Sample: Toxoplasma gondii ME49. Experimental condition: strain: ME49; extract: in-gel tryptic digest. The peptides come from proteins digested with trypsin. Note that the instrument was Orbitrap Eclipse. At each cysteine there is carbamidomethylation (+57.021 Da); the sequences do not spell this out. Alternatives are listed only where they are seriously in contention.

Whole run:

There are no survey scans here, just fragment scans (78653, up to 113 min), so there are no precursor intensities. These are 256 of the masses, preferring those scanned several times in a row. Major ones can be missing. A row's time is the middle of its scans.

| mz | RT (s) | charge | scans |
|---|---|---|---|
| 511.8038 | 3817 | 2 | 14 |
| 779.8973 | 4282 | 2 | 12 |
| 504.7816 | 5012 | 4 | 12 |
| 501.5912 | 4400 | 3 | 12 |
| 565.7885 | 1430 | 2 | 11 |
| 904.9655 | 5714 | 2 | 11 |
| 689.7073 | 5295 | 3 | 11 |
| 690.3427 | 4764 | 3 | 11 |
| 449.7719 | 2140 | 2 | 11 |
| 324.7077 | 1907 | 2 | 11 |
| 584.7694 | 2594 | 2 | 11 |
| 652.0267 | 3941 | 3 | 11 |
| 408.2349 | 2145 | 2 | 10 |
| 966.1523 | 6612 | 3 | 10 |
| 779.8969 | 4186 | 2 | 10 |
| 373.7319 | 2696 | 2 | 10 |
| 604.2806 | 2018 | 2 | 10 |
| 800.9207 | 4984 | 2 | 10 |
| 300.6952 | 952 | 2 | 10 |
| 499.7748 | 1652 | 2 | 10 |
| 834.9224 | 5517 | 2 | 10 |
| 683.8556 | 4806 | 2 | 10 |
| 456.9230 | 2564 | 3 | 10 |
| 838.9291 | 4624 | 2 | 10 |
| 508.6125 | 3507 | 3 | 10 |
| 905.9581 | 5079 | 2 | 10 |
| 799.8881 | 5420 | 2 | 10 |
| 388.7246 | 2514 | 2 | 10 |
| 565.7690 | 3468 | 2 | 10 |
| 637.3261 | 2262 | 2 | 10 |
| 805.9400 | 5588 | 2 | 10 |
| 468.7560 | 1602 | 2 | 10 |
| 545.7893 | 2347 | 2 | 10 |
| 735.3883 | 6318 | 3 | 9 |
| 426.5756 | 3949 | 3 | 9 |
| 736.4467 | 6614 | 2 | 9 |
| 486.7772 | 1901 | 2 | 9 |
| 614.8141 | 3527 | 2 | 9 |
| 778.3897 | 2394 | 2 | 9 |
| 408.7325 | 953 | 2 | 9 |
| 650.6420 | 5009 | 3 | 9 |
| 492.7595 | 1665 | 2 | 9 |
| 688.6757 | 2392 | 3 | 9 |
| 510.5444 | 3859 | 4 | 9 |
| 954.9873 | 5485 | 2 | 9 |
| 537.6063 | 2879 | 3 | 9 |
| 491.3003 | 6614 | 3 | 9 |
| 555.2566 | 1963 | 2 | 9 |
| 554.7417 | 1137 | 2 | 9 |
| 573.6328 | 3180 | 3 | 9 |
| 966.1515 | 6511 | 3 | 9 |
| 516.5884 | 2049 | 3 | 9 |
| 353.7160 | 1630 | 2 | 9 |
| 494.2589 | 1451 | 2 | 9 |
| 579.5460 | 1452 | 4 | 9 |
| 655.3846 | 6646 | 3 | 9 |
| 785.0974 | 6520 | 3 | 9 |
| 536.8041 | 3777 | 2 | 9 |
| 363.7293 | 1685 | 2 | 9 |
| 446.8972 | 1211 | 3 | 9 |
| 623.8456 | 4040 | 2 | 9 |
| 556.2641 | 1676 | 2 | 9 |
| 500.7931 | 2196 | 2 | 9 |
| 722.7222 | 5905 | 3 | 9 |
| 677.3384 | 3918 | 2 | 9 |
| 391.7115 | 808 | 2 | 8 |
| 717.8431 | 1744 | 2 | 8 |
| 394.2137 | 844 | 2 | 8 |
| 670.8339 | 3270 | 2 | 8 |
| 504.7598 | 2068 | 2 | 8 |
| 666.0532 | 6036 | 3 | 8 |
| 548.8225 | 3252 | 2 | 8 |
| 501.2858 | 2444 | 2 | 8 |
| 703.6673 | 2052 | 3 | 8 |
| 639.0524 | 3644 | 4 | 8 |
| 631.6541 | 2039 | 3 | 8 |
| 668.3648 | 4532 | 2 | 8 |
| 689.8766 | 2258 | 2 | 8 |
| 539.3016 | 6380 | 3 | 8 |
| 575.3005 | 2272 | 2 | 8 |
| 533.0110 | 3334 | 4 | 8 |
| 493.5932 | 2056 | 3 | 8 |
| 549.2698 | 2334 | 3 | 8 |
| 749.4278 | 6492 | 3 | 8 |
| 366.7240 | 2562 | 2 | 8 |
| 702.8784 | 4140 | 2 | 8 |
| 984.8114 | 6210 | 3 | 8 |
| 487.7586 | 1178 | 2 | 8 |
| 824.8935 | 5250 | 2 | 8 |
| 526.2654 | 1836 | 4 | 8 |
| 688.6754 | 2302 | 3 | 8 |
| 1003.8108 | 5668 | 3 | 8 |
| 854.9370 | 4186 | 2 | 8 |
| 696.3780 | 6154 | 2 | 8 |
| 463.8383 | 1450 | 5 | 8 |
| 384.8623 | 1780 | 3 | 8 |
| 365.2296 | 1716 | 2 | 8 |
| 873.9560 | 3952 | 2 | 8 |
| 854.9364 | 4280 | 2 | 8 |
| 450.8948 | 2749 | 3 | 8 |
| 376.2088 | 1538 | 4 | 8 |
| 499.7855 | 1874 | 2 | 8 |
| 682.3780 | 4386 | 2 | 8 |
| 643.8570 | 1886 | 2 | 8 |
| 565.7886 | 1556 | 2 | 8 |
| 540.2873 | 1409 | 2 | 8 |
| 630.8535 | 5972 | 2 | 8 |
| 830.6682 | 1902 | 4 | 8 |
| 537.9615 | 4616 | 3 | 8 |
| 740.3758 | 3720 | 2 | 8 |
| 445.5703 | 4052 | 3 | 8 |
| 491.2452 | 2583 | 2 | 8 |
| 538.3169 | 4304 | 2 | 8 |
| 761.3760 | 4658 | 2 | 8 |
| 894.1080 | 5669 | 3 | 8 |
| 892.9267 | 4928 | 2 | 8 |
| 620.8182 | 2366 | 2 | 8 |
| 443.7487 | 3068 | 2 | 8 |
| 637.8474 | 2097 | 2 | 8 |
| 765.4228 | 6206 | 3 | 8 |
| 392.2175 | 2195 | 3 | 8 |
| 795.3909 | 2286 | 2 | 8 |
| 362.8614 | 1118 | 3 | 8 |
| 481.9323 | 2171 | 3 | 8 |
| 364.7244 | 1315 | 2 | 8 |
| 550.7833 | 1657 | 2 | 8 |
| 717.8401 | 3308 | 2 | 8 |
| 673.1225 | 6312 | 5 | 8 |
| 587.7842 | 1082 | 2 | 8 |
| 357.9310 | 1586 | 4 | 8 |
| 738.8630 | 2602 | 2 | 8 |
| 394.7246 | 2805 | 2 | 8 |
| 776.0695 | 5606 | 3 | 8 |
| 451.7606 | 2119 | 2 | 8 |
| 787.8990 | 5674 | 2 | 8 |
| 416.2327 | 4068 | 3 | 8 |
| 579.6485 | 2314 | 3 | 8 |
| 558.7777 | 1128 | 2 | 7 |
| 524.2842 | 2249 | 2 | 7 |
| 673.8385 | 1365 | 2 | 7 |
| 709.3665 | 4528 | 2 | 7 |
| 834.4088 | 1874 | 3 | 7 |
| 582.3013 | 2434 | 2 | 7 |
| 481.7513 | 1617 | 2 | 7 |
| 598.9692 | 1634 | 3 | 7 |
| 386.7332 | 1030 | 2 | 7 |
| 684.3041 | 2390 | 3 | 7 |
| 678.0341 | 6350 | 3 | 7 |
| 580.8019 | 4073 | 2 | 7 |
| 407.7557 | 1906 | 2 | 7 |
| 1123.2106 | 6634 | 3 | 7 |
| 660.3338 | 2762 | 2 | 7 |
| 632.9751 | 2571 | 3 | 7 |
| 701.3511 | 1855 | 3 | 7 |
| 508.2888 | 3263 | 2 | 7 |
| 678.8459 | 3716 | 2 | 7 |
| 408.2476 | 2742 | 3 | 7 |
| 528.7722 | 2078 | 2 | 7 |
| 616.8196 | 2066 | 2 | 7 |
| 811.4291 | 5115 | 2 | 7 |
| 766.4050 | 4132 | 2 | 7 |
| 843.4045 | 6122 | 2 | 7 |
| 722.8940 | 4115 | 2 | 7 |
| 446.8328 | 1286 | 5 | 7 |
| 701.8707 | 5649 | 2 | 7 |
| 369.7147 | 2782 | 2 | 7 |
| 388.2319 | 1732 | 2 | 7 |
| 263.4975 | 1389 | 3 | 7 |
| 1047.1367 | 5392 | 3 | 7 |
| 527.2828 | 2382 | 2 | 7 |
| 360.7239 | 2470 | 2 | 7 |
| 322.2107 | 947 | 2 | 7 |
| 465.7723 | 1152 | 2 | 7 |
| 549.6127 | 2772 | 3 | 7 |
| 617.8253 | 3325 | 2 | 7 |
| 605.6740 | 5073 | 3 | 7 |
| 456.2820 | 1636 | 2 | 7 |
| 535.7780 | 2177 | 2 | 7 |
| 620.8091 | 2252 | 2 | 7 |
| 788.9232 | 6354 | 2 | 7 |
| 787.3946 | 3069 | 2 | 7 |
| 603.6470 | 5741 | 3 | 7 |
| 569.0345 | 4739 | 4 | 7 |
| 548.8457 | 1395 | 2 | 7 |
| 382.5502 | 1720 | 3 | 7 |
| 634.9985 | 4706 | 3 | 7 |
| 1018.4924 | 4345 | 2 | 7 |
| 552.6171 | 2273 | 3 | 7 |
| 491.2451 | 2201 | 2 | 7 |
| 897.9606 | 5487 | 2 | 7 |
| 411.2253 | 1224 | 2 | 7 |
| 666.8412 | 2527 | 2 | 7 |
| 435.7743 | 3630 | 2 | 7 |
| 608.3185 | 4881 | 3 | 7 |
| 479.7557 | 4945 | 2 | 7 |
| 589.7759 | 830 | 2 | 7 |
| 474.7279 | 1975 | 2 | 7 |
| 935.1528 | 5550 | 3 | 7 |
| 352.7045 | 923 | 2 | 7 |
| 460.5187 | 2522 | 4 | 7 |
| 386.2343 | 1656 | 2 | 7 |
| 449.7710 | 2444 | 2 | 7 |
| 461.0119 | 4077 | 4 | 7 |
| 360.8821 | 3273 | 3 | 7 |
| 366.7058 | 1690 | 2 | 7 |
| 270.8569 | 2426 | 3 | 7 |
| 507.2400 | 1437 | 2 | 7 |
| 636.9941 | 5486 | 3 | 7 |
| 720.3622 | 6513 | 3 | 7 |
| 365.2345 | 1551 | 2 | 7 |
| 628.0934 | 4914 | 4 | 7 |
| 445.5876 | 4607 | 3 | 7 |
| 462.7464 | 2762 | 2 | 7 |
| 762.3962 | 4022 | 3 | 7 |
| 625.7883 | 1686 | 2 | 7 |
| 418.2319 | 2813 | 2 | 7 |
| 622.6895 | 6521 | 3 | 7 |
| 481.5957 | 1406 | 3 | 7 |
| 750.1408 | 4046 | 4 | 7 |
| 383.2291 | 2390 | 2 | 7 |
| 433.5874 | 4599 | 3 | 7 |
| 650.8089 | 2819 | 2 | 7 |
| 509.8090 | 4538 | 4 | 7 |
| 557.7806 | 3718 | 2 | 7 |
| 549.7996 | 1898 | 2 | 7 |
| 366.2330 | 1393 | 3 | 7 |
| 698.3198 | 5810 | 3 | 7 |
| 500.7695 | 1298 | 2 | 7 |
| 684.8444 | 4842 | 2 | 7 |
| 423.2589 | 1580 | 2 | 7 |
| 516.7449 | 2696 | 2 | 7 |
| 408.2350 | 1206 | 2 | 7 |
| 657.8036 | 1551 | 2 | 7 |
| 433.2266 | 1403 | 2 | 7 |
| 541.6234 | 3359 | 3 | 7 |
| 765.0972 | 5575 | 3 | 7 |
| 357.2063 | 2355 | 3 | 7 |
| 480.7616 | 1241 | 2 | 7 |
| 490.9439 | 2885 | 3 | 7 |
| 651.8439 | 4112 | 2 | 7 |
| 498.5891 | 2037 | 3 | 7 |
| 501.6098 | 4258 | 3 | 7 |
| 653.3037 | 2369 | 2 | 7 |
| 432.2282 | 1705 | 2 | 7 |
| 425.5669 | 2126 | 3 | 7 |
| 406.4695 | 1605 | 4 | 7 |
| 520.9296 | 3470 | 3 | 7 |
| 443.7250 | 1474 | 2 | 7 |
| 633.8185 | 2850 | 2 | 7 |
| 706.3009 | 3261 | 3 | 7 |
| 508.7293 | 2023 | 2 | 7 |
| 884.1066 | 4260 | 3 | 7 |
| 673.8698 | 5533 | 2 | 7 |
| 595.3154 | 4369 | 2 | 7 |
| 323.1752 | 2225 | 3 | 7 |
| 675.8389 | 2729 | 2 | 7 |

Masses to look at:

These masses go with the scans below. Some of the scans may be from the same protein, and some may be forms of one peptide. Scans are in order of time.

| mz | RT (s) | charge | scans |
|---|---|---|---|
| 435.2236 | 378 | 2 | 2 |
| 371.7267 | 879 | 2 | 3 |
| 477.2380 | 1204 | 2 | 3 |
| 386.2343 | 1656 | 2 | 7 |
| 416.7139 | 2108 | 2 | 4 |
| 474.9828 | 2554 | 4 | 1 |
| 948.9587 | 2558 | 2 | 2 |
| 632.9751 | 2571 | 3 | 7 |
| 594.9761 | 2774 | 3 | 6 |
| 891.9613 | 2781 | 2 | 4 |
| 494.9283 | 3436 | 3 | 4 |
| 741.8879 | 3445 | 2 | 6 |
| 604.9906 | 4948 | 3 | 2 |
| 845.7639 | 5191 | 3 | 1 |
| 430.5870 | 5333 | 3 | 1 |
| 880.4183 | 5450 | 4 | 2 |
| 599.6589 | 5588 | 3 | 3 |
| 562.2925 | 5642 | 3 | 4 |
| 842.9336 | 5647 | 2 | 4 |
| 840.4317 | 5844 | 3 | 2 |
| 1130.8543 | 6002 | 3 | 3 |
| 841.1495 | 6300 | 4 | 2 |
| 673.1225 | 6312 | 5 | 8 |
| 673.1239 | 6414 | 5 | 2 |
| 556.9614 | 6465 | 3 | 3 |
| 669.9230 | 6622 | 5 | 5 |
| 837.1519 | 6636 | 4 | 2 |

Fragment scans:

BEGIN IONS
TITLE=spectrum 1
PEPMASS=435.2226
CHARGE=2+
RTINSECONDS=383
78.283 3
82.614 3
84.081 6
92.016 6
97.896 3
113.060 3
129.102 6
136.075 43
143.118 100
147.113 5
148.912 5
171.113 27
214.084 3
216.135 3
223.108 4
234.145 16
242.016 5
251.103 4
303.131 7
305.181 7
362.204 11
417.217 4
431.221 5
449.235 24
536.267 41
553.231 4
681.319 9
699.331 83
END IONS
Fragment assignments:
y(1) 147.11
y(2) 234.15
y(3) 305.18
y(4) 362.20
y(5) 449.24
y(6) 536.27
y(7) 699.33
b(2) 171.11
y(1)-H2O 129.10
y(2)-H2O 216.14
y(5)-H2O 431.22
y(7)-H2O 681.32
a(2) 143.12
internal-YS-CO 223.11
internal-YS 251.10
internal-SSGA 303.13
K-NH3 immonium 84.08
Y immonium 136.08
Matches:
#1 AVYSSGASK | 99%

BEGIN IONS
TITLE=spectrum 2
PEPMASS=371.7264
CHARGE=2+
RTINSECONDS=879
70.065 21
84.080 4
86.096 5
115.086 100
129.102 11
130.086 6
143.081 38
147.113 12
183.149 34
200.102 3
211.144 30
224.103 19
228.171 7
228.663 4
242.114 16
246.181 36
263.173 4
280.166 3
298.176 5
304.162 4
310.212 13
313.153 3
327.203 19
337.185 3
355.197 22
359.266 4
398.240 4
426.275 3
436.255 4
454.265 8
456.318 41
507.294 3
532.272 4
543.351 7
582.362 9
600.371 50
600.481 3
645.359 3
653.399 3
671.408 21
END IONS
Fragment assignments:
y(1) 147.11
y(2) 246.18
y(3) 359.27
y(4) 456.32
y(4)++ 228.66
y(5) 543.35
y(6) 600.37
y(7) 671.41
b(2) 143.08
b(3) 200.10
y(1)-H2O 129.10
y(1)-NH3 130.09
y(2)-H2O 228.17
y(5)-H2O++ 263.17
y(6)-H2O 582.36
y(7)-H2O 653.40
y(7)-H2O++ 327.20
a(2) 115.09
internal-PI-CO 183.15
internal-PI 211.14
internal-GSP-H2O 224.10
internal-GSP 242.11
internal-SPI-H2O 280.17
internal-SPI 298.18
internal-PIV 310.21
internal-AGSP 313.15
internal-GSPI 355.20
P immonium 70.07
K-NH3 immonium 84.08
L/I immonium 86.10
Matches:
#1 AAGSPIVK | 99%

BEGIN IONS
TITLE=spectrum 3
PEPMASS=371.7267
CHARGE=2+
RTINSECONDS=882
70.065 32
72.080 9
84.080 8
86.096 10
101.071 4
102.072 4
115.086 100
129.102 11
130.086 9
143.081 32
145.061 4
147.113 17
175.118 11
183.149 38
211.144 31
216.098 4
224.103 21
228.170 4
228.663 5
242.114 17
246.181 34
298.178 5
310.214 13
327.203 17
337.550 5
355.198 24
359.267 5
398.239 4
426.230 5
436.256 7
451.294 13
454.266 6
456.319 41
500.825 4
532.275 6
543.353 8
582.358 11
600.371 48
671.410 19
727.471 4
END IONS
The same precursor as scan 2 and at about the same time. Shared peaks include scan 2's y(1), y(2), y(3), y(4), y(4)++, y(5), y(6) and y(7).
Fragment assignments:
y(1) 147.11
y(2) 246.18
y(3) 359.27
y(4) 456.32
y(4)++ 228.66
y(5) 543.35
y(6) 600.37
y(7) 671.41
b(2) 143.08
y(1)-H2O 129.10
y(1)-NH3 130.09
y(2)-H2O 228.17
y(6)-H2O 582.36
y(7)-H2O++ 327.20
a(2) 115.09
internal-GS 145.06
internal-PI-CO 183.15
internal-PI 211.14
internal-AGS 216.10
internal-GSP-H2O 224.10
internal-GSP 242.11
internal-SPI 298.18
internal-PIV 310.21
internal-GSPI 355.20
P immonium 70.07
V immonium 72.08
K-NH3 immonium 84.08
L/I immonium 86.10
Matches:
#1 AAGSPIVK | 99%

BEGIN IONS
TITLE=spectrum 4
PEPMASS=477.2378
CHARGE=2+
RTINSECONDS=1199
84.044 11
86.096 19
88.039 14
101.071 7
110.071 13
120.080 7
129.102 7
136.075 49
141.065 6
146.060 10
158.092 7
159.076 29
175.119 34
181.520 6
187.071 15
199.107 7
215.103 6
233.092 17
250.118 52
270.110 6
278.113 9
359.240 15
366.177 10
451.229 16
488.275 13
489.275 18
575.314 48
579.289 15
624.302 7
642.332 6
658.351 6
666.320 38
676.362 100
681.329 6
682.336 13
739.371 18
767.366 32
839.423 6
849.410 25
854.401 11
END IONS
Fragment assignments:
y(1) 175.12
y(3) 359.24
y(5) 575.31
y(6) 676.36
y(7) 839.42
b(2) 278.11
y(1)-NH3 158.09
y(6)-H2O 658.35
a(2) 250.12
E-H2O immonium 84.04
L/I immonium 86.10
Y immonium 136.08
Matches:
#1 NYTSEALR | 99%
Likely also present: DATSQFER [z=2] - b(2) 187.07, y(3) 451.23, y(4) 579.29, y(5) 666.32, y(6) 767.37

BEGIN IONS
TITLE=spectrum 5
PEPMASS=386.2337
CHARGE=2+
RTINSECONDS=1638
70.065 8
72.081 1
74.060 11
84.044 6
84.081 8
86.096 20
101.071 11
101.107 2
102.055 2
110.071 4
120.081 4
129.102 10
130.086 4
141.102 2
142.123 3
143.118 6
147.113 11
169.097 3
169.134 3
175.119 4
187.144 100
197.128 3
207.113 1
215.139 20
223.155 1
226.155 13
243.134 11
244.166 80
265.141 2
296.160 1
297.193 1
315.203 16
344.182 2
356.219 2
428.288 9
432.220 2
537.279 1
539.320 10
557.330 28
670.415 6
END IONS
Fragment assignments:
y(1) 147.11
y(2) 244.17
y(3) 315.20
y(4) 428.29
y(5) 557.33
y(6) 670.42
b(2) 215.14
b(3) 344.18
y(1)-H2O 129.10
y(1)-NH3 130.09
y(2)-H2O 226.16
y(3)-H2O 297.19
y(5)-H2O 539.32
b(2)-H2O 197.13
a(1) 74.06
a(2) 187.14
internal-AP-CO 141.10
internal-AP 169.10
internal-LE 243.13
internal-LEL 356.22
P immonium 70.07
E-H2O immonium 84.04
K-NH3 immonium 84.08
L/I immonium 86.10
K immonium 101.11
E immonium 102.06
Matches:
#1 TLELAPK | 99%

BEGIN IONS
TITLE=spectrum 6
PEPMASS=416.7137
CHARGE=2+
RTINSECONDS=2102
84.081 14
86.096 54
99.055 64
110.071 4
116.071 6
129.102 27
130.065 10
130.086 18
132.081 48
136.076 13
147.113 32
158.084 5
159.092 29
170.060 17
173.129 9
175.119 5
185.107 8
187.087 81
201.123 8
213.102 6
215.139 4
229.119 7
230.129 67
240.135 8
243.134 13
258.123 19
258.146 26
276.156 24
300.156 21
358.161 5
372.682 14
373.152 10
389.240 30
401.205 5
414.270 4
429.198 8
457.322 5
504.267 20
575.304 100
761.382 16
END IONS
Fragment assignments:
y(1) 147.11
y(2) 276.16
y(3) 389.24
y(4) 504.27
y(5) 575.30
y(6) 761.38
b(2) 258.12
y(1)-H2O 129.10
y(1)-NH3 130.09
y(2)-H2O 258.15
y(6)-NH3++ 372.68
a(2) 230.13
internal-DL-CO 201.12
internal-LE-CO 215.14
internal-DL 229.12
internal-LE 243.13
internal-ADL 300.16
internal-DLE 358.16
internal-WAD 373.15
internal-ADLE 429.20
K-NH3 immonium 84.08
L/I immonium 86.10
W immonium 159.09
Matches:
#1 AWADLEK | 99%

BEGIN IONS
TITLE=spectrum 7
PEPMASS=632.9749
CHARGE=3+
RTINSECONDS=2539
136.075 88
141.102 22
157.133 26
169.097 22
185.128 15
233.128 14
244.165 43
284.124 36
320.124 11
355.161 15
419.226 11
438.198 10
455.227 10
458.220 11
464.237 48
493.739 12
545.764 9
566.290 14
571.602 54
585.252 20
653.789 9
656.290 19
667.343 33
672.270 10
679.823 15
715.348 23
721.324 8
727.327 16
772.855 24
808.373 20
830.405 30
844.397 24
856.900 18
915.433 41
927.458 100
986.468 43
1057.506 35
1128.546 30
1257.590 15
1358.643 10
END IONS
Fragment assignments:
y(2) 244.17
y(6) 715.35
y(7) 844.40
y(8) 915.43
y(8)++ 458.22
y(9) 986.47
y(9)++ 493.74
y(10) 1057.51
y(11) 1128.55
y(12) 1257.59
y(13) 1358.64
y(13)++ 679.82
y(15)++ 772.86
y(16)++ 808.37
y(17)++ 856.90
y(17)+++ 571.60
b(2) 185.13
a(2) 157.13
internal-AP-CO 141.10
internal-AP 169.10
internal-PAD 284.12
internal-APAD 355.16
internal-PADATE 585.25
Y immonium 136.08
Matches:
#1 LAPADATEAAAAENHGYPK | 99%

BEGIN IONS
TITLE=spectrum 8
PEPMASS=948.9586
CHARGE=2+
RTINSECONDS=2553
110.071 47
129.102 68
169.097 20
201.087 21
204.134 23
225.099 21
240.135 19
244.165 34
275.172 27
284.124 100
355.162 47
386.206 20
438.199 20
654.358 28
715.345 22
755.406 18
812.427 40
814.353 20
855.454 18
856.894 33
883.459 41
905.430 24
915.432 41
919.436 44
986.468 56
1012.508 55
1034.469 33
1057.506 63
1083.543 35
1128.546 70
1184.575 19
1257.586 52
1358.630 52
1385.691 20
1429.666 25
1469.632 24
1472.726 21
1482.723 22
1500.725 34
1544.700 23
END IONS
The same neutral mass as scan 7, at another charge and at about the same time. Shared peaks include that scan's y(6), y(8), y(9), y(10), y(11), y(12), y(13) and y(17)++.
Fragment assignments:
y(2) 244.17
y(6) 715.35
y(8) 915.43
y(9) 986.47
y(10) 1057.51
y(11) 1128.55
y(12) 1257.59
y(13) 1358.63
y(14) 1429.67
y(15) 1544.70
y(17)++ 856.89
y(1)-H2O 129.10
internal-APA 240.14
internal-PAD 284.12
internal-APAD 355.16
H immonium 110.07
Matches:
#1 LAPADATEAAAAENHGYPK | 99%

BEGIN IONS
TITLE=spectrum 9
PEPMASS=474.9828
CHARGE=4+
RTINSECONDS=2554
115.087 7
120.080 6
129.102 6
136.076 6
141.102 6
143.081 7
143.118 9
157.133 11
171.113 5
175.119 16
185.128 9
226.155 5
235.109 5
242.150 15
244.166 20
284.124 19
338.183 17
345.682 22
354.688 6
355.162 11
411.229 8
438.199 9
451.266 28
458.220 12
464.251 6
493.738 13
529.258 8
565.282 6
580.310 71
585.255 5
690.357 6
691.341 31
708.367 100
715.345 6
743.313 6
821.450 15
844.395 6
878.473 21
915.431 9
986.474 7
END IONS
The same neutral mass as scan 8, at another charge and at about the same time. The peaks in common include that scan's y(2), y(6), y(8) and y(9).
Fragment assignments:
y(2) 244.17
y(4) 464.25
y(6) 715.35
y(7) 844.40
y(8) 915.43
y(8)++ 458.22
y(9) 986.47
y(9)++ 493.74
y(10)++ 529.26
b(2) 185.13
y(1)-H2O 129.10
y(2)-H2O 226.16
a(2) 157.13
Y immonium 136.08
Matches:
#1 LAPADATEAAAAENHGYPK | 90%
Likely also present: AGLQELYR [z=2] - y(1) 175.12, b(3) 242.15, y(2) 338.18, y(3) 451.27, y(4) 580.31, y(5) 708.37, y(6) 821.45, y(7) 878.47

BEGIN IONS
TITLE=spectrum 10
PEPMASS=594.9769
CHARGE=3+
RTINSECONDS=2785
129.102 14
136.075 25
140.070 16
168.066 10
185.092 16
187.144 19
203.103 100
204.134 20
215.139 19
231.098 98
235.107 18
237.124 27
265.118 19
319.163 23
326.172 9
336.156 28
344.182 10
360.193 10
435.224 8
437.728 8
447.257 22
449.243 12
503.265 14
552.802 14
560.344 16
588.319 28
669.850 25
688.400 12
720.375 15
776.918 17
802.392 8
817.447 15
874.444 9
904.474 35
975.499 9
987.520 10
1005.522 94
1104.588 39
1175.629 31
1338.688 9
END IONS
Fragment assignments:
y(2) 204.13
y(3) 319.16
y(4) 447.26
y(5) 560.34
y(6) 688.40
y(7) 817.45
y(8) 904.47
y(9) 1005.52
y(9)++ 503.27
y(10) 1104.59
y(10)++ 552.80
y(11) 1175.63
y(11)++ 588.32
y(12) 1338.69
y(12)++ 669.85
y(13)++ 720.38
y(14)++ 776.92
b(2) 231.10
b(3) 344.18
y(1)-H2O 129.10
y(9)-H2O 987.52
b(3)-H2O 326.17
a(2) 203.10
internal-LT-CO 187.14
internal-LT 215.14
internal-YA 235.11
internal-TY-CO 237.12
internal-TY 265.12
internal-TYA 336.16
internal-TYAV 435.22
internal-LTYA 449.24
Y immonium 136.08
Matches:
#1 TELTYAVTSEQIKDGK | 99%

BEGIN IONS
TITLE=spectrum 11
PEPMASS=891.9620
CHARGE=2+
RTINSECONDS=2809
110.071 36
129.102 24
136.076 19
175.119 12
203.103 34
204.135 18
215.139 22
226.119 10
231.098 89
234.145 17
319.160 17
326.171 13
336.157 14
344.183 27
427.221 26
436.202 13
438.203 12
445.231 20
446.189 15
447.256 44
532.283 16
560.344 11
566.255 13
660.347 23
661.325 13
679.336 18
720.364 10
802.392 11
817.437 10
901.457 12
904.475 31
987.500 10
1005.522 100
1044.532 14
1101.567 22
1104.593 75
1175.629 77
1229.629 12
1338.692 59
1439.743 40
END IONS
Same neutral mass as scan 10, at another charge and at about the same time. The peaks in common include that scan's y(4), y(5), y(7), y(8), y(9), y(10), y(11) and y(12).
Fragment assignments:
y(2) 204.14
y(3) 319.16
y(4) 447.26
y(5) 560.34
y(7) 817.44
y(8) 904.48
y(9) 1005.52
y(10) 1104.59
y(11) 1175.63
y(12) 1338.69
y(13) 1439.74
b(2) 231.10
b(3) 344.18
b(4) 445.23
b(6) 679.34
y(1)-H2O 129.10
b(3)-H2O 326.17
b(4)-H2O 427.22
b(6)-H2O 661.33
a(2) 203.10
internal-LT 215.14
internal-TYA 336.16
internal-TSEQ 446.19
Y immonium 136.08
Matches:
#1 TELTYAVTSEQIKDGK | 99%

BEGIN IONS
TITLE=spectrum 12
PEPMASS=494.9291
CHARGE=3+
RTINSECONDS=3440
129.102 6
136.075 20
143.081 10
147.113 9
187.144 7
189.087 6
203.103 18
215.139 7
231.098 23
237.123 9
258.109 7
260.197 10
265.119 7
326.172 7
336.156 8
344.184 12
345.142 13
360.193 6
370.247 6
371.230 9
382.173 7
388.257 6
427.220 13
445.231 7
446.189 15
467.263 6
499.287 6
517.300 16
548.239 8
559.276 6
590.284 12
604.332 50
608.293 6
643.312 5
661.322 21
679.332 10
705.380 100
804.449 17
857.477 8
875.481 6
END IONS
Against scan 10, this peptide measures about 300.14 Da lighter. The peaks in common include scan 10's b(2) and b(3). Moved by the same mass: that scan's y(4) to 147.11 (y(1) here), y(5) to 260.20 (y(2) here), y(6) to 388.26 (y(3) here), y(7) to 517.30 (y(4) here), y(8) to 604.33 (y(5) here).
Fragment assignments:
y(1) 147.11
y(2) 260.20
y(3) 388.26
y(4) 517.30
y(5) 604.33
y(6) 705.38
y(7) 804.45
y(8) 875.48
b(2) 231.10
b(3) 344.18
b(4) 445.23
b(5) 608.29
b(6) 679.33
y(1)-H2O 129.10
y(3)-H2O 370.25
y(3)-NH3 371.23
y(4)-H2O 499.29
y(8)-H2O 857.48
b(3)-H2O 326.17
b(4)-H2O 427.22
b(5)-H2O 590.28
b(6)-H2O 661.32
a(2) 203.10
internal-LT-CO 187.14
internal-TS 189.09
internal-LT 215.14
internal-TY-CO 237.12
internal-EQ 258.11
internal-TY 265.12
internal-TYA 336.16
internal-SEQ 345.14
internal-TSEQ 446.19
Y immonium 136.08
Matches:
#1 TELTYAVTSEQIK | 99%

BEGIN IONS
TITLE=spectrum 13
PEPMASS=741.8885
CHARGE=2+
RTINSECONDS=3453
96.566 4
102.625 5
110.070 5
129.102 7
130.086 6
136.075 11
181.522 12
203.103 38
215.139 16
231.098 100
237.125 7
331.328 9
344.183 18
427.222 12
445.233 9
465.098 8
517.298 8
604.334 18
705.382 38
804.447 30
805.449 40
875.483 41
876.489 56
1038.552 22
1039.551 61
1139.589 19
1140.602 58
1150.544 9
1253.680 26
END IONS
Same neutral mass as scan 12, at another charge and at about the same time. The peaks in common include that scan's b(2), b(3), b(4), y(4), y(5), y(6), y(7) and y(8).
Fragment assignments:
y(4) 517.30
y(5) 604.33
y(6) 705.38
y(7) 804.45
y(8) 875.48
y(9) 1038.55
y(10) 1139.59
b(2) 231.10
b(3) 344.18
b(4) 445.23
y(1)-H2O 129.10
y(1)-NH3 130.09
b(4)-H2O 427.22
a(2) 203.10
internal-LT 215.14
Y immonium 136.08
Matches:
#1 TELTYAVTSEQIK | 99%

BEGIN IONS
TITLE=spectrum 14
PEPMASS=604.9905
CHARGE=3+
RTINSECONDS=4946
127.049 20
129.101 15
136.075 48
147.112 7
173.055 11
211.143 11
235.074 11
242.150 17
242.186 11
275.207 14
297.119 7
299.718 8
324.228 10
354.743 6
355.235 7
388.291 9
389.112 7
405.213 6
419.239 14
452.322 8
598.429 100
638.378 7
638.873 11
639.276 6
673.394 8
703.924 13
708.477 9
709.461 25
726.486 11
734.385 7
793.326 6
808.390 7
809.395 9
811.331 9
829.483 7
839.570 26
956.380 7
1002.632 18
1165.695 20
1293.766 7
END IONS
Fragment assignments:
y(1) 147.11
y(2) 275.21
y(3) 388.29
y(5) 598.43
y(5)++ 299.72
y(6) 726.49
y(7) 839.57
y(8) 1002.63
y(9) 1165.70
y(10) 1293.77
y(11)++ 703.92
b(2) 173.06
b(7) 811.33
y(1)-H2O 129.10
y(6)-NH3 709.46
y(6)-NH3++ 355.24
y(10)-NH3++ 638.87
b(4)-H2O 389.11
b(7)-H2O 793.33
b(8)-H2O 956.38
internal-PL 211.14
internal-SM[Oxidation] 235.07
internal-LQ 242.15
internal-LK 242.19
internal-PLL 324.23
internal-LQY 405.21
internal-PLLK 452.32
Y immonium 136.08
Matches:
#1 GDSM[Oxidation]LQYYLQPLLKK | 99%

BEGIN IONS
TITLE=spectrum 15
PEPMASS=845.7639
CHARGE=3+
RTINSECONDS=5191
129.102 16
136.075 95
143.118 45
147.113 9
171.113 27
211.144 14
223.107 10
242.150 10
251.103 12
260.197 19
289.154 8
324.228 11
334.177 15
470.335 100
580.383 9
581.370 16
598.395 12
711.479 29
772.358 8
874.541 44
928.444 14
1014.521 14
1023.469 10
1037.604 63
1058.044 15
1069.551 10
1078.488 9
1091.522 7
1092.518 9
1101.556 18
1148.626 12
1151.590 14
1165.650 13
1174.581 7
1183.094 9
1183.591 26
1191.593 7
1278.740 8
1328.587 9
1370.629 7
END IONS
Fragment assignments:
y(1) 147.11
y(2) 260.20
y(4) 470.34
y(5) 598.40
y(6) 711.48
y(7) 874.54
y(8) 1037.60
y(9) 1165.65
y(10) 1278.74
y(18)++ 1014.52
y(19)++ 1058.04
y(20)++ 1101.56
y(21)++ 1183.09
b(2) 171.11
b(3) 334.18
b(11) 1023.47
b(14) 1370.63
y(1)-H2O 129.10
y(5)-NH3 581.37
y(9)-NH3 1148.63
y(21)-NH3++ 1174.58
a(2) 143.12
internal-PL 211.14
internal-YS-CO 223.11
internal-LQ 242.15
internal-YS 251.10
internal-PLL 324.23
Y immonium 136.08
y(21)++ M+1 1183.59
Matches:
#1 AVYSSGASKGDSM[Oxidation]LQYYLQPLLK | 99%

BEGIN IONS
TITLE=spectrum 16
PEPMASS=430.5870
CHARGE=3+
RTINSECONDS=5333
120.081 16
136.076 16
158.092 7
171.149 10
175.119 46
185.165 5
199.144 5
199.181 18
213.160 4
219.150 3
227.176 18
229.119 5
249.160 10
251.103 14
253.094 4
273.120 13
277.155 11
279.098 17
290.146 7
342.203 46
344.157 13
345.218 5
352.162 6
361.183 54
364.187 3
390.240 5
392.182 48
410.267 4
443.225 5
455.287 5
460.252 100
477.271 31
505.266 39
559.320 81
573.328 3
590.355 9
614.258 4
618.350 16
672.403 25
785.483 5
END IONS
Fragment assignments:
y(1) 175.12
y(2) 290.15
y(3) 361.18
y(4) 460.25
y(5) 559.32
y(6) 672.40
y(7) 785.48
b(2) 227.18
b(3) 342.20
b(4) 505.27
b(5) 618.35
y(1)-NH3 158.09
y(2)-NH3 273.12
y(3)-NH3 344.16
y(4)-NH3 443.23
a(2) 199.18
a(4) 477.27
a(5) 590.36
internal-VV-CO 171.15
internal-IV-CO 185.17
internal-VV 199.14
internal-IV 213.16
internal-LD 229.12
internal-YI-CO 249.16
internal-DY-CO 251.10
internal-YI 277.16
internal-DY 279.10
internal-YII 390.24
internal-LDY 392.18
Y immonium 136.08
Matches:
#1 ILDYIIVVADR | 99%

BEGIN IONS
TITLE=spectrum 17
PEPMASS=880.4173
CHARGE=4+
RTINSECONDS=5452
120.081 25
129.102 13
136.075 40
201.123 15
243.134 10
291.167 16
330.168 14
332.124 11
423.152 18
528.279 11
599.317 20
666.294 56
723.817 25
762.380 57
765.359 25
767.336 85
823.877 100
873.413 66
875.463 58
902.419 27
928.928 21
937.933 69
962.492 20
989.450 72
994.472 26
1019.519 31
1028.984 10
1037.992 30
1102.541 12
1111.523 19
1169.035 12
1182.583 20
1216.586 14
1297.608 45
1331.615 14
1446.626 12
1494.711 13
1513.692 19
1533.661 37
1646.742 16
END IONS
Fragment assignments:
y(3) 291.17
y(7) 666.29
y(8) 765.36
y(9) 902.42
y(10) 989.45
y(11) 1102.54
y(12) 1216.59
y(13) 1331.62
y(14) 1446.63
y(14)++ 723.82
y(15) 1533.66
y(15)++ 767.34
y(16) 1646.74
y(16)++ 823.88
y(17)++ 873.41
y(18)++ 937.93
y(19)++ 994.47
y(20)++ 1037.99
y(21)++ 1111.52
y(22)++ 1169.04
b(5) 528.28
b(6) 599.32
b(7) 762.38
b(8) 875.46
b(9) 962.49
b(10) 1019.52
b(11) 1182.58
b(12) 1297.61
y(1)-H2O 129.10
y(18)-H2O++ 928.93
y(20)-H2O++ 1028.98
b(14)-H2O 1513.69
internal-IS 201.12
internal-LE 243.13
internal-SLE 330.17
internal-SGYD 423.15
F immonium 120.08
Y immonium 136.08
Matches:
#1 KANVDAYISGYDFSLEVISDDNISHVSCGAGSK | 99%

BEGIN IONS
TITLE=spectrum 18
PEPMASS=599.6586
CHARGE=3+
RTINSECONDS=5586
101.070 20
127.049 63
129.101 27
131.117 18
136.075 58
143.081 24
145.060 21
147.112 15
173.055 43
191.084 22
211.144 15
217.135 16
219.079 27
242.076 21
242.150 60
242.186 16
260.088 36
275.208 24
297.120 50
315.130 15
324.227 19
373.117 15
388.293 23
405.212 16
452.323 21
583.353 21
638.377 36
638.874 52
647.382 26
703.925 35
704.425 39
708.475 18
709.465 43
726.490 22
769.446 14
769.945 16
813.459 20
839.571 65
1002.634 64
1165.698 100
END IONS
Against scan 14, this peptide measures about 16.00 Da lighter. The peaks in common include scan 14's y(1), y(2), y(3), y(6), y(7), y(8), y(9) and y(11)++.
Fragment assignments:
y(1) 147.11
y(2) 275.21
y(3) 388.29
y(6) 726.49
y(7) 839.57
y(8) 1002.63
y(9) 1165.70
y(9)++ 583.35
y(10)++ 647.38
y(11)++ 703.93
y(12)++ 769.45
b(2) 173.06
b(3) 260.09
y(1)-H2O 129.10
y(6)-NH3 709.47
y(10)-NH3++ 638.87
b(3)-H2O 242.08
b(4)-H2O 373.12
a(2) 145.06
internal-SM-CO 191.08
internal-PL 211.14
internal-SM 219.08
internal-LQ 242.15
internal-LK 242.19
internal-PLL 324.23
internal-LQY 405.21
internal-PLLK 452.32
Q immonium 101.07
Y immonium 136.08
y(11)++ M+1 704.43
y(12)++ M+1 769.95
Matches:
#1 GDSMLQYYLQPLLKK | 99%

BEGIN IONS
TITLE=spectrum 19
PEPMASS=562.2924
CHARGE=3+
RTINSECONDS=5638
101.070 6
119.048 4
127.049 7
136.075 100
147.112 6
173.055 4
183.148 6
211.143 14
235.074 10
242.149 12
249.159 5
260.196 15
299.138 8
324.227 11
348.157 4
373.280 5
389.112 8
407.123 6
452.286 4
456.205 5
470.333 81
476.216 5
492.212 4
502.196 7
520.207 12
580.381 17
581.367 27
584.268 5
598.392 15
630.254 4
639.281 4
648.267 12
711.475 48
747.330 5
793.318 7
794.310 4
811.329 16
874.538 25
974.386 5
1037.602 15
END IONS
Relative to scan 14, this peptide measures about 128.09 Da lighter. The peaks in common include that scan's b(2), b(7) and y(1). Shifted by that mass: scan 14's y(3) to 260.20 (y(2) here), y(5) to 470.33 (y(4) here), y(6) to 598.39 (y(5) here), y(7) to 711.48 (y(6) here), y(8) to 874.54 (y(7) here).
Fragment assignments:
y(1) 147.11
y(2) 260.20
y(3) 373.28
y(4) 470.33
y(5) 598.39
y(6) 711.48
y(7) 874.54
y(8) 1037.60
b(2) 173.06
b(4) 407.12
b(5) 520.21
b(6) 648.27
b(7) 811.33
b(8) 974.39
y(5)-NH3 581.37
b(4)-H2O 389.11
b(5)-CH4SO 456.21
b(5)-H2O 502.20
b(6)-CH4SO 584.27
b(6)-H2O 630.25
b(7)-CH4SO 747.33
b(7)-H2O 793.32
a(5) 492.21
internal-PL-CO 183.15
internal-PL 211.14
internal-SM[Oxidation] 235.07
internal-LQ 242.15
internal-PLL 324.23
internal-SM[Oxidation]L 348.16
internal-LQPL 452.29
internal-SM[Oxidation]LQ 476.22
Q immonium 101.07
Y immonium 136.08
Matches:
#1 GDSM[Oxidation]LQYYLQPLLK | 99%

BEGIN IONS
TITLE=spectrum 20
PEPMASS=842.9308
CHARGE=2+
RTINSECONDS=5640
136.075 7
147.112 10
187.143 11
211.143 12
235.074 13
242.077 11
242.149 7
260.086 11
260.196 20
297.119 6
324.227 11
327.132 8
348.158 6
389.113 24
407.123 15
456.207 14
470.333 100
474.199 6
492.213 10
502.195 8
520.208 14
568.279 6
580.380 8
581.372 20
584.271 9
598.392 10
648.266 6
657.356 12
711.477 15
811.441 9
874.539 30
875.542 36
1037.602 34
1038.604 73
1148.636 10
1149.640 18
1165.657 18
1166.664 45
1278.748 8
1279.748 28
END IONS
Same neutral mass as scan 19, in a different charge state and at about the same time. Recurring here: scan 19's b(6), y(1), y(2), y(4), y(5), y(6), y(7) and y(8).
Fragment assignments:
y(1) 147.11
y(2) 260.20
y(4) 470.33
y(5) 598.39
y(6) 711.48
y(7) 874.54
y(8) 1037.60
y(9) 1165.66
y(10) 1278.75
b(3) 260.09
b(4) 407.12
b(5) 520.21
b(6) 648.27
y(9)-NH3 1148.64
b(3)-H2O 242.08
b(4)-H2O 389.11
b(5)-CH4SO 456.21
b(5)-H2O 502.20
b(6)-CH4SO 584.27
a(5) 492.21
internal-PL 211.14
internal-SM[Oxidation] 235.07
internal-LQ 242.15
internal-PLL 324.23
internal-YY 327.13
internal-SM[Oxidation]L 348.16
internal-LQYY 568.28
Y immonium 136.08
Matches:
#1 GDSM[Oxidation]LQYYLQPLLK | 90%

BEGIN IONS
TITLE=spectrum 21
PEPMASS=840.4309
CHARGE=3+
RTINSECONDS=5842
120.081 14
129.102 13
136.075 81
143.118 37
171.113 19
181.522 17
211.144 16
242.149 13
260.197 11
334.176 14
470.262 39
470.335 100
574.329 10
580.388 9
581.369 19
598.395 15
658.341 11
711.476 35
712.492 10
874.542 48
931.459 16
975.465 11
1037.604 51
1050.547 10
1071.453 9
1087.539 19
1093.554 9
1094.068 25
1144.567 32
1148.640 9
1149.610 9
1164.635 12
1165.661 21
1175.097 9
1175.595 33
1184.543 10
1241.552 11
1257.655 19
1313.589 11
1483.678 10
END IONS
Against scan 15, the neutral mass is about 16.00 Da lighter. The peaks in common include that scan's b(3), y(2), y(4), y(5), y(6), y(7), y(8) and y(9). Shifted by that mass, divided by the ion's charge: scan 15's y(20)++ to 1093.55, y(21)++ to 1175.10.
Fragment assignments:
y(2) 260.20
y(4) 470.34
y(5) 598.40
y(6) 711.48
y(7) 874.54
y(8) 1037.60
y(9) 1165.66
y(20)++ 1093.55
y(21)++ 1175.10
b(2) 171.11
b(3) 334.18
b(13) 1241.55
y(1)-H2O 129.10
y(5)-NH3 581.37
y(9)-NH3 1148.64
a(2) 143.12
internal-PL 211.14
internal-LQ 242.15
Y immonium 136.08
Matches:
#1 AVYSSGASKGDSMLQYYLQPLLK | 90%
Likely also present: VTANPLEATGPLVIGGVCISTPPEK [z=3] - y(4) 470.26, y(6) 658.34, y(8) 931.46, y(10) 1087.54, y(11) 1144.57, b(12) 1164.64, y(12) 1257.66

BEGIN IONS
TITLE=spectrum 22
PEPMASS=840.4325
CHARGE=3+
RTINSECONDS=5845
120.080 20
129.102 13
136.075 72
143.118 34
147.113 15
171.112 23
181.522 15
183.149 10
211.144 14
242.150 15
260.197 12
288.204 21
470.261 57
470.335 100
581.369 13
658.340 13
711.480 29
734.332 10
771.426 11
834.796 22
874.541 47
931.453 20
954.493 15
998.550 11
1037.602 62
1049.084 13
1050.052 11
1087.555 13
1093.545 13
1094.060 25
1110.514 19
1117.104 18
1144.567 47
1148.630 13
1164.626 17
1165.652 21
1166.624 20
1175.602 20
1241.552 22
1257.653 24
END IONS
Same precursor as scan 21 and at about the same time. Shared peaks include scan 21's b(13), y(2), y(4), y(6), y(7), y(8), y(9) and y(20)++.
Fragment assignments:
y(1) 147.11
y(2) 260.20
y(4) 470.34
y(6) 711.48
y(7) 874.54
y(8) 1037.60
y(9) 1165.65
y(19)++ 1050.05
y(20)++ 1093.55
b(2) 171.11
b(12) 1110.51
b(13) 1241.55
y(1)-H2O 129.10
y(5)-NH3 581.37
y(9)-NH3 1148.63
a(2) 143.12
internal-PL-CO 183.15
internal-PL 211.14
internal-LQ 242.15
Y immonium 136.08
Matches:
#1 AVYSSGASKGDSMLQYYLQPLLK | 99%
Likely also present: VTANPLEATGPLVIGGVCISTPPEK [z=3] - y(4) 470.26, y(6) 658.34, y(7) 771.43, y(8) 931.45, b(10) 954.49, y(11) 1144.57, b(12) 1164.63, y(12) 1257.65

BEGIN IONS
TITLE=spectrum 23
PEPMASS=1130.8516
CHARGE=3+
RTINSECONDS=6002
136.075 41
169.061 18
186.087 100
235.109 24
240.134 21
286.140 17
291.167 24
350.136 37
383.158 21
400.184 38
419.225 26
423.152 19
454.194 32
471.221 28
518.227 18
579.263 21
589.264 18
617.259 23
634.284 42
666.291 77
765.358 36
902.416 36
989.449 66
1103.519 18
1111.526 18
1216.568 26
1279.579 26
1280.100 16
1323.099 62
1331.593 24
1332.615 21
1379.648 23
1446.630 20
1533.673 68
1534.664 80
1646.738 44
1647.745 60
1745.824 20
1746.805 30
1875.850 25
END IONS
Against scan 17, the neutral mass is about 128.11 Da lighter. Recurring here: that scan's y(9), y(10), y(12), y(13), y(14), y(15), y(16) and y(21)++. Moved by the same mass: scan 17's b(6) to 471.22 (b(5) here), b(7) to 634.28 (b(6) here).
Fragment assignments:
y(3) 291.17
y(5) 419.23
y(6) 579.26
y(7) 666.29
y(8) 765.36
y(9) 902.42
y(10) 989.45
y(12) 1216.57
y(13) 1331.59
y(14) 1446.63
y(15) 1533.67
y(16) 1646.74
y(17) 1745.82
y(21)++ 1111.53
b(2) 186.09
b(4) 400.18
b(5) 471.22
b(6) 634.28
b(2)-NH3 169.06
b(4)-NH3 383.16
b(5)-NH3 454.19
b(6)-NH3 617.26
internal-AY 235.11
internal-VDA 286.14
internal-DAY 350.14
internal-SGYD 423.15
Y immonium 136.08
y(15) M+1 1534.66
y(16) M+1 1647.75
Matches:
#1 ANVDAYISGYDFSLEVISDDNISHVSCGAGSK | 99%

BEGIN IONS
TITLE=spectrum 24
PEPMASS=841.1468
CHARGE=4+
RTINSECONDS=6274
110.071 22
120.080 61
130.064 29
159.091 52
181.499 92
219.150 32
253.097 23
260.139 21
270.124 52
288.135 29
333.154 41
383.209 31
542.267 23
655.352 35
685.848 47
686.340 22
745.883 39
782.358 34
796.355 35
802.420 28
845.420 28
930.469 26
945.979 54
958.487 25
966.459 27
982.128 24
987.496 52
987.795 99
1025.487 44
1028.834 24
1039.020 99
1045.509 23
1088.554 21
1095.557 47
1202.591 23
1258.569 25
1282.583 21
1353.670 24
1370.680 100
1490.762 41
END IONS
Fragment assignments:
y(5) 542.27
y(6) 655.35
y(7) 802.42
y(9) 930.47
y(10) 987.50
y(11) 1088.55
y(12) 1202.59
y(14) 1370.68
y(14)++ 685.85
y(25)+++ 987.80
y(26)+++ 1025.49
b(2) 288.14
b(2)-H2O 270.12
b(3)-H2O 383.21
b(7)-H2O 966.46
a(2) 260.14
internal-GGAF 333.15
H immonium 110.07
F immonium 120.08
W immonium 159.09
Matches:
#1 WTLPNWWYHYLM[Oxidation]HFPANTGGAFINSGHK | 90%

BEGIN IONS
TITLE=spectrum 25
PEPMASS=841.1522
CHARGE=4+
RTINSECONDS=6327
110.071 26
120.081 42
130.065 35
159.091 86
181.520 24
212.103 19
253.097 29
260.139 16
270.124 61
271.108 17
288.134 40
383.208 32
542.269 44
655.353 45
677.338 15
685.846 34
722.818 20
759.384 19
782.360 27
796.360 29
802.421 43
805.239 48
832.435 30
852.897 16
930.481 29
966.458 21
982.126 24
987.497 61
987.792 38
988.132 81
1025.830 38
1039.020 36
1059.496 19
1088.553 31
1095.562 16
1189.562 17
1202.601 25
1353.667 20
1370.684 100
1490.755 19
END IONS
Same precursor as scan 24. Recurring here: scan 24's y(7), y(9), y(10), y(11), y(12), y(14), y(14)++ and y(25)+++.
Fragment assignments:
y(5) 542.27
y(6) 655.35
y(7) 802.42
y(9) 930.48
y(10) 987.50
y(11) 1088.55
y(12) 1202.60
y(14) 1370.68
y(14)++ 685.85
y(15)++ 759.38
y(21)++ 1189.56
y(25)+++ 987.79
b(2) 288.13
y(14)-NH3 1353.67
y(14)-NH3++ 677.34
b(2)-H2O 270.12
b(3)-H2O 383.21
b(7)-H2O 966.46
a(2) 260.14
internal-PN 212.10
H immonium 110.07
F immonium 120.08
W immonium 159.09
y(25)+++ M+1 988.13
Matches:
#1 WTLPNWWYHYLM[Oxidation]HFPANTGGAFINSGHK | 90%

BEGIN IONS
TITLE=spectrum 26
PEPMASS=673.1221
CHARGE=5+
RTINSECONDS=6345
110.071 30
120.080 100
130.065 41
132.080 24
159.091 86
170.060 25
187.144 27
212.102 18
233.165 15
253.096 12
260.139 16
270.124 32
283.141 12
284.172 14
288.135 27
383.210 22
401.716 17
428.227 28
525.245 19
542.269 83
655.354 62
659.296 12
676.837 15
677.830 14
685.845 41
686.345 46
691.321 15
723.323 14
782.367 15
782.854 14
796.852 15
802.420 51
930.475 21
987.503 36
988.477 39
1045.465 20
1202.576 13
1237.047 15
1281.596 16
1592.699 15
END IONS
The same neutral mass as scan 25, at another charge and at about the same time. The peaks in common include that scan's b(2), y(5), y(6), y(7), y(9), y(10) and y(14)++.
Fragment assignments:
y(2) 284.17
y(4) 428.23
y(5) 542.27
y(6) 655.35
y(7) 802.42
y(7)++ 401.72
y(9) 930.48
y(10) 987.50
y(14)++ 685.85
b(2) 288.14
y(5)-NH3 525.25
y(14)-H2O++ 676.84
b(2)-H2O 270.12
b(3)-H2O 383.21
a(2) 260.14
internal-PN 212.10
internal-PAN 283.14
H immonium 110.07
F immonium 120.08
W immonium 159.09
y(14)++ M+1 686.35
Matches:
#1 WTLPNWWYHYLM[Oxidation]HFPANTGGAFINSGHK | 90%

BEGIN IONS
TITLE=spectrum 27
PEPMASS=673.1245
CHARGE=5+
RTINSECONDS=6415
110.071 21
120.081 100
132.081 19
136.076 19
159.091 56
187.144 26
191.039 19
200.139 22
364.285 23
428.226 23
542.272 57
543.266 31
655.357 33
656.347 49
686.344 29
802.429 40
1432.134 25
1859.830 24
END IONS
Same neutral mass as scan 25, at another charge. Shared peaks include that scan's y(5), y(6) and y(7).
Fragment assignments:
y(4) 428.23
y(5) 542.27
y(6) 655.36
y(7) 802.43
H immonium 110.07
F immonium 120.08
Y immonium 136.08
W immonium 159.09
Matches:
#1 WTLPNWWYHYLM[Oxidation]HFPANTGGAFINSGHK | 60%

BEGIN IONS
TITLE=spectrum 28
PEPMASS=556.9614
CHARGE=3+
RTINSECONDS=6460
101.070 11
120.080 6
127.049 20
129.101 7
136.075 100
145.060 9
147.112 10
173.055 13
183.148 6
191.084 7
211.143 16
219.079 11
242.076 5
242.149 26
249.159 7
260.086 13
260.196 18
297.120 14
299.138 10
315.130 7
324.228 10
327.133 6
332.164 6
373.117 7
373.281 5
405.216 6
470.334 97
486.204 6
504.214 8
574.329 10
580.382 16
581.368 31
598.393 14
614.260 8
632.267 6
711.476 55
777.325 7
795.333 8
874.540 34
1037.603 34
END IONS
Against scan 20, the neutral mass is about 15.98 Da lighter. The peaks in common include scan 20's b(3), y(1), y(2), y(4), y(5), y(6), y(7) and y(8). Shifted by that mass: scan 20's b(5) to 504.21, b(6) to 632.27.
Fragment assignments:
y(1) 147.11
y(2) 260.20
y(3) 373.28
y(4) 470.33
y(5) 598.39
y(6) 711.48
y(7) 874.54
y(8) 1037.60
b(2) 173.06
b(3) 260.09
b(5) 504.21
b(6) 632.27
b(7) 795.33
y(1)-H2O 129.10
y(5)-NH3 581.37
b(3)-H2O 242.08
b(4)-H2O 373.12
b(5)-H2O 486.20
b(6)-H2O 614.26
b(7)-H2O 777.33
a(2) 145.06
internal-PL-CO 183.15
internal-SM-CO 191.08
internal-PL 211.14
internal-SM 219.08
internal-LQ 242.15
internal-YY-CO 299.14
internal-PLL 324.23
internal-YY 327.13
internal-SML 332.16
internal-LQY 405.22
Q immonium 101.07
Y immonium 136.08
Matches:
#1 GDSMLQYYLQPLLK | 99%

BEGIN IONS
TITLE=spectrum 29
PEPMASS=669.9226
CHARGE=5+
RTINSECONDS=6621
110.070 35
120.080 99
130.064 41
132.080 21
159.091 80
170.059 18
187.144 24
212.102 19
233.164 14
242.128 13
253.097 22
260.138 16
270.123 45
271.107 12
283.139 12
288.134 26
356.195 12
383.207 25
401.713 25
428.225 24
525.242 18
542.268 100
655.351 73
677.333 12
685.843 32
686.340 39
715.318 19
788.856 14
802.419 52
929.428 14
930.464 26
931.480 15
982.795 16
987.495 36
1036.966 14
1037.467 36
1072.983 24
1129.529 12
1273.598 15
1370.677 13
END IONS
Compared with scan 24, this peptide measures about 15.98 Da lighter. Shared peaks include scan 24's b(2), y(5), y(6), y(7), y(10), y(14) and y(14)++.
Fragment assignments:
y(4) 428.23
y(5) 542.27
y(6) 655.35
y(7) 802.42
y(7)++ 401.71
y(10) 987.50
y(14) 1370.68
y(14)++ 685.84
b(2) 288.13
b(17)++ 1129.53
y(5)-NH3 525.24
y(14)-NH3++ 677.33
b(2)-H2O 270.12
b(3)-H2O 383.21
a(2) 260.14
internal-PN 212.10
internal-PAN 283.14
H immonium 110.07
F immonium 120.08
W immonium 159.09
y(14)++ M+1 686.34
Matches:
#1 WTLPNWWYHYLMHFPANTGGAFINSGHK | 90%

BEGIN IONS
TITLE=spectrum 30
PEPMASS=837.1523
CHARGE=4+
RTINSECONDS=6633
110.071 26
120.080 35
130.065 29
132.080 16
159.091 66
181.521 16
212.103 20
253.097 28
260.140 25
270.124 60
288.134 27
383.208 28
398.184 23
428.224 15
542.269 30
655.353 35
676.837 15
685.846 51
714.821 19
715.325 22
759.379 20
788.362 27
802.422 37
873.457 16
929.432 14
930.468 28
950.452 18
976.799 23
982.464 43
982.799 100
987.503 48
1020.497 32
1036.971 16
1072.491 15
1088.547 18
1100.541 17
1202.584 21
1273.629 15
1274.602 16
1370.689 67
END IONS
Same neutral mass as scan 29, at another charge and at about the same time. Recurring here: that scan's b(2), y(4), y(5), y(6), y(7), y(10), y(14) and y(14)++.
Fragment assignments:
y(4) 428.22
y(5) 542.27
y(6) 655.35
y(7) 802.42
y(8) 873.46
y(9) 930.47
y(10) 987.50
y(11) 1088.55
y(12) 1202.58
y(13) 1273.63
y(14) 1370.69
y(14)++ 685.85
y(15)++ 759.38
y(22)++ 1274.60
y(25)+++ 982.46
b(2) 288.13
b(16)++ 1072.49
y(14)-H2O++ 676.84
b(2)-H2O 270.12
b(3)-H2O 383.21
a(2) 260.14
internal-PN 212.10
internal-PNW 398.18
H immonium 110.07
F immonium 120.08
W immonium 159.09
y(25)+++ M+1 982.80
Matches:
#1 WTLPNWWYHYLMHFPANTGGAFINSGHK | 99%

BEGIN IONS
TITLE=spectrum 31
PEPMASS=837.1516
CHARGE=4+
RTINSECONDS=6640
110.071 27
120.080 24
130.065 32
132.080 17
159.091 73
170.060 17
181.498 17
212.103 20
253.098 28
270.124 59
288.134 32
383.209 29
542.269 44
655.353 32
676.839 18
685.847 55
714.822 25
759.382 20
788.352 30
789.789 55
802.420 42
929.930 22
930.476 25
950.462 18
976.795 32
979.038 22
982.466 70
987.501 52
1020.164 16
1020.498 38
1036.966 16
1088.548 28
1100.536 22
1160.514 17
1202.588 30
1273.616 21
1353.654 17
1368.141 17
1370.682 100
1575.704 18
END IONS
The same neutral mass as scan 29, in a different charge state and at about the same time. Shared peaks include scan 29's b(2), y(5), y(6), y(7), y(10), y(14) and y(14)++.
Fragment assignments:
y(5) 542.27
y(6) 655.35
y(7) 802.42
y(9) 930.48
y(10) 987.50
y(11) 1088.55
y(12) 1202.59
y(13) 1273.62
y(14) 1370.68
y(14)++ 685.85
y(15)++ 759.38
y(25)+++ 982.47
y(26)+++ 1020.16
b(2) 288.13
y(14)-NH3 1353.65
y(14)-H2O++ 676.84
b(2)-H2O 270.12
b(3)-H2O 383.21
internal-PN 212.10
H immonium 110.07
F immonium 120.08
W immonium 159.09
y(26)+++ M+1 1020.50
Matches:
#1 WTLPNWWYHYLMHFPANTGGAFINSGHK | 90%

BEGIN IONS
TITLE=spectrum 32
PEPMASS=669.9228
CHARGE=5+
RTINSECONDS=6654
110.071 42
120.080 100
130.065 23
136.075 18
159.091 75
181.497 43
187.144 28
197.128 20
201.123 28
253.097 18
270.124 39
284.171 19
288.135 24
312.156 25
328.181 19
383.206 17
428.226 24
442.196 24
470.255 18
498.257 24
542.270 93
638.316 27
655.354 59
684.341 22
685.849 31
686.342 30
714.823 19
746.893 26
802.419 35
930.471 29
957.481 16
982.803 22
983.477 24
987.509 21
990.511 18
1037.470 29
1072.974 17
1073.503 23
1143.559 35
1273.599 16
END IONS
The same neutral mass as scan 31, at another charge and at about the same time. Recurring here: scan 31's b(2), y(5), y(6), y(7), y(9), y(10) and y(14)++.
Fragment assignments:
y(2) 284.17
y(4) 428.23
y(5) 542.27
y(6) 655.35
y(6)++ 328.18
y(7) 802.42
y(9) 930.47
y(10) 987.51
y(14)++ 685.85
b(2) 288.14
y(6)-NH3 638.32
b(2)-H2O 270.12
b(3)-H2O 383.21
H immonium 110.07
F immonium 120.08
Y immonium 136.08
W immonium 159.09
Matches:
#1 WTLPNWWYHYLMHFPANTGGAFINSGHK | 90%

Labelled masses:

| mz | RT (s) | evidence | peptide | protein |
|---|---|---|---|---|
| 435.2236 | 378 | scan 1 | AVYSSGASK | GAP50 |
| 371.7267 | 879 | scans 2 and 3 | AAGSPIVK | GAP50 |
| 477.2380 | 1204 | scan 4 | NYTSEALR | GAP50 |
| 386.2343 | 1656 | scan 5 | TLELAPK | GAP50 |
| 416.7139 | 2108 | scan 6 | AWADLEK | GAP50 |
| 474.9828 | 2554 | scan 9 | LAPADATEAAAAENHGYPK | GAP50 |
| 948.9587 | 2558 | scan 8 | LAPADATEAAAAENHGYPK | GAP50 |
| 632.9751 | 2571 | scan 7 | LAPADATEAAAAENHGYPK | GAP50 |
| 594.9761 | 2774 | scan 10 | TELTYAVTSEQIKDGK | GAP50 |
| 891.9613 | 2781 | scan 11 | TELTYAVTSEQIKDGK | GAP50 |
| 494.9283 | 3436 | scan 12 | TELTYAVTSEQIK | GAP50 |
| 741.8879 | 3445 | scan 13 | TELTYAVTSEQIK | GAP50 |
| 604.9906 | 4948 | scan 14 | GDSM[Oxidation]LQYYLQPLLKK | GAP50 |
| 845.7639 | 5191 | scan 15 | AVYSSGASKGDSM[Oxidation]LQYYLQPLLK | GAP50 |
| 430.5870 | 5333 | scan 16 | ILDYIIVVADR | GAP50 |
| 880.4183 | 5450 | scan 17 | KANVDAYISGYDFSLEVISDDNISHVSCGAGSK | GAP50 |
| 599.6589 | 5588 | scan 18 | GDSMLQYYLQPLLKK | GAP50 |
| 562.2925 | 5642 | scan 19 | GDSM[Oxidation]LQYYLQPLLK | GAP50 |
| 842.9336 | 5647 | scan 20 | GDSM[Oxidation]LQYYLQPLLK | GAP50 |
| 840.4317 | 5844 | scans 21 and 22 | AVYSSGASKGDSMLQYYLQPLLK | GAP50 |
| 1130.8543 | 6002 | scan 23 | ANVDAYISGYDFSLEVISDDNISHVSCGAGSK | GAP50 |
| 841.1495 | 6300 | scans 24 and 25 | WTLPNWWYHYLM[Oxidation]HFPANTGGAFINSGHK | GAP50 |
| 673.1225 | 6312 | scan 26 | WTLPNWWYHYLM[Oxidation]HFPANTGGAFINSGHK | GAP50 |
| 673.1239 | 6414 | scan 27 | WTLPNWWYHYLM[Oxidation]HFPANTGGAFINSGHK (uncertain) | GAP50, if the peptide is right |
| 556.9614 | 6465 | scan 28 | GDSMLQYYLQPLLK | GAP50 |
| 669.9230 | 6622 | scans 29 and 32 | WTLPNWWYHYLMHFPANTGGAFINSGHK | GAP50 |
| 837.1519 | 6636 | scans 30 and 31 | WTLPNWWYHYLMHFPANTGGAFINSGHK | GAP50 |

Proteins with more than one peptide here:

- Scans 1, 2, 3, 4, 5, 6, 7, 8, 9, 10, 11, 12, 13, 14, 15, 16, 17, 18, 19, 20, 21, 22, 23, 24, 25, 26, 28, 29, 30, 31 and 32: 15 peptides of acid phosphatase (GAP50, A0A125YT84). These scans cover residues 136-206 and 233-321 of its 431 residues. Scan 27 may belong here too.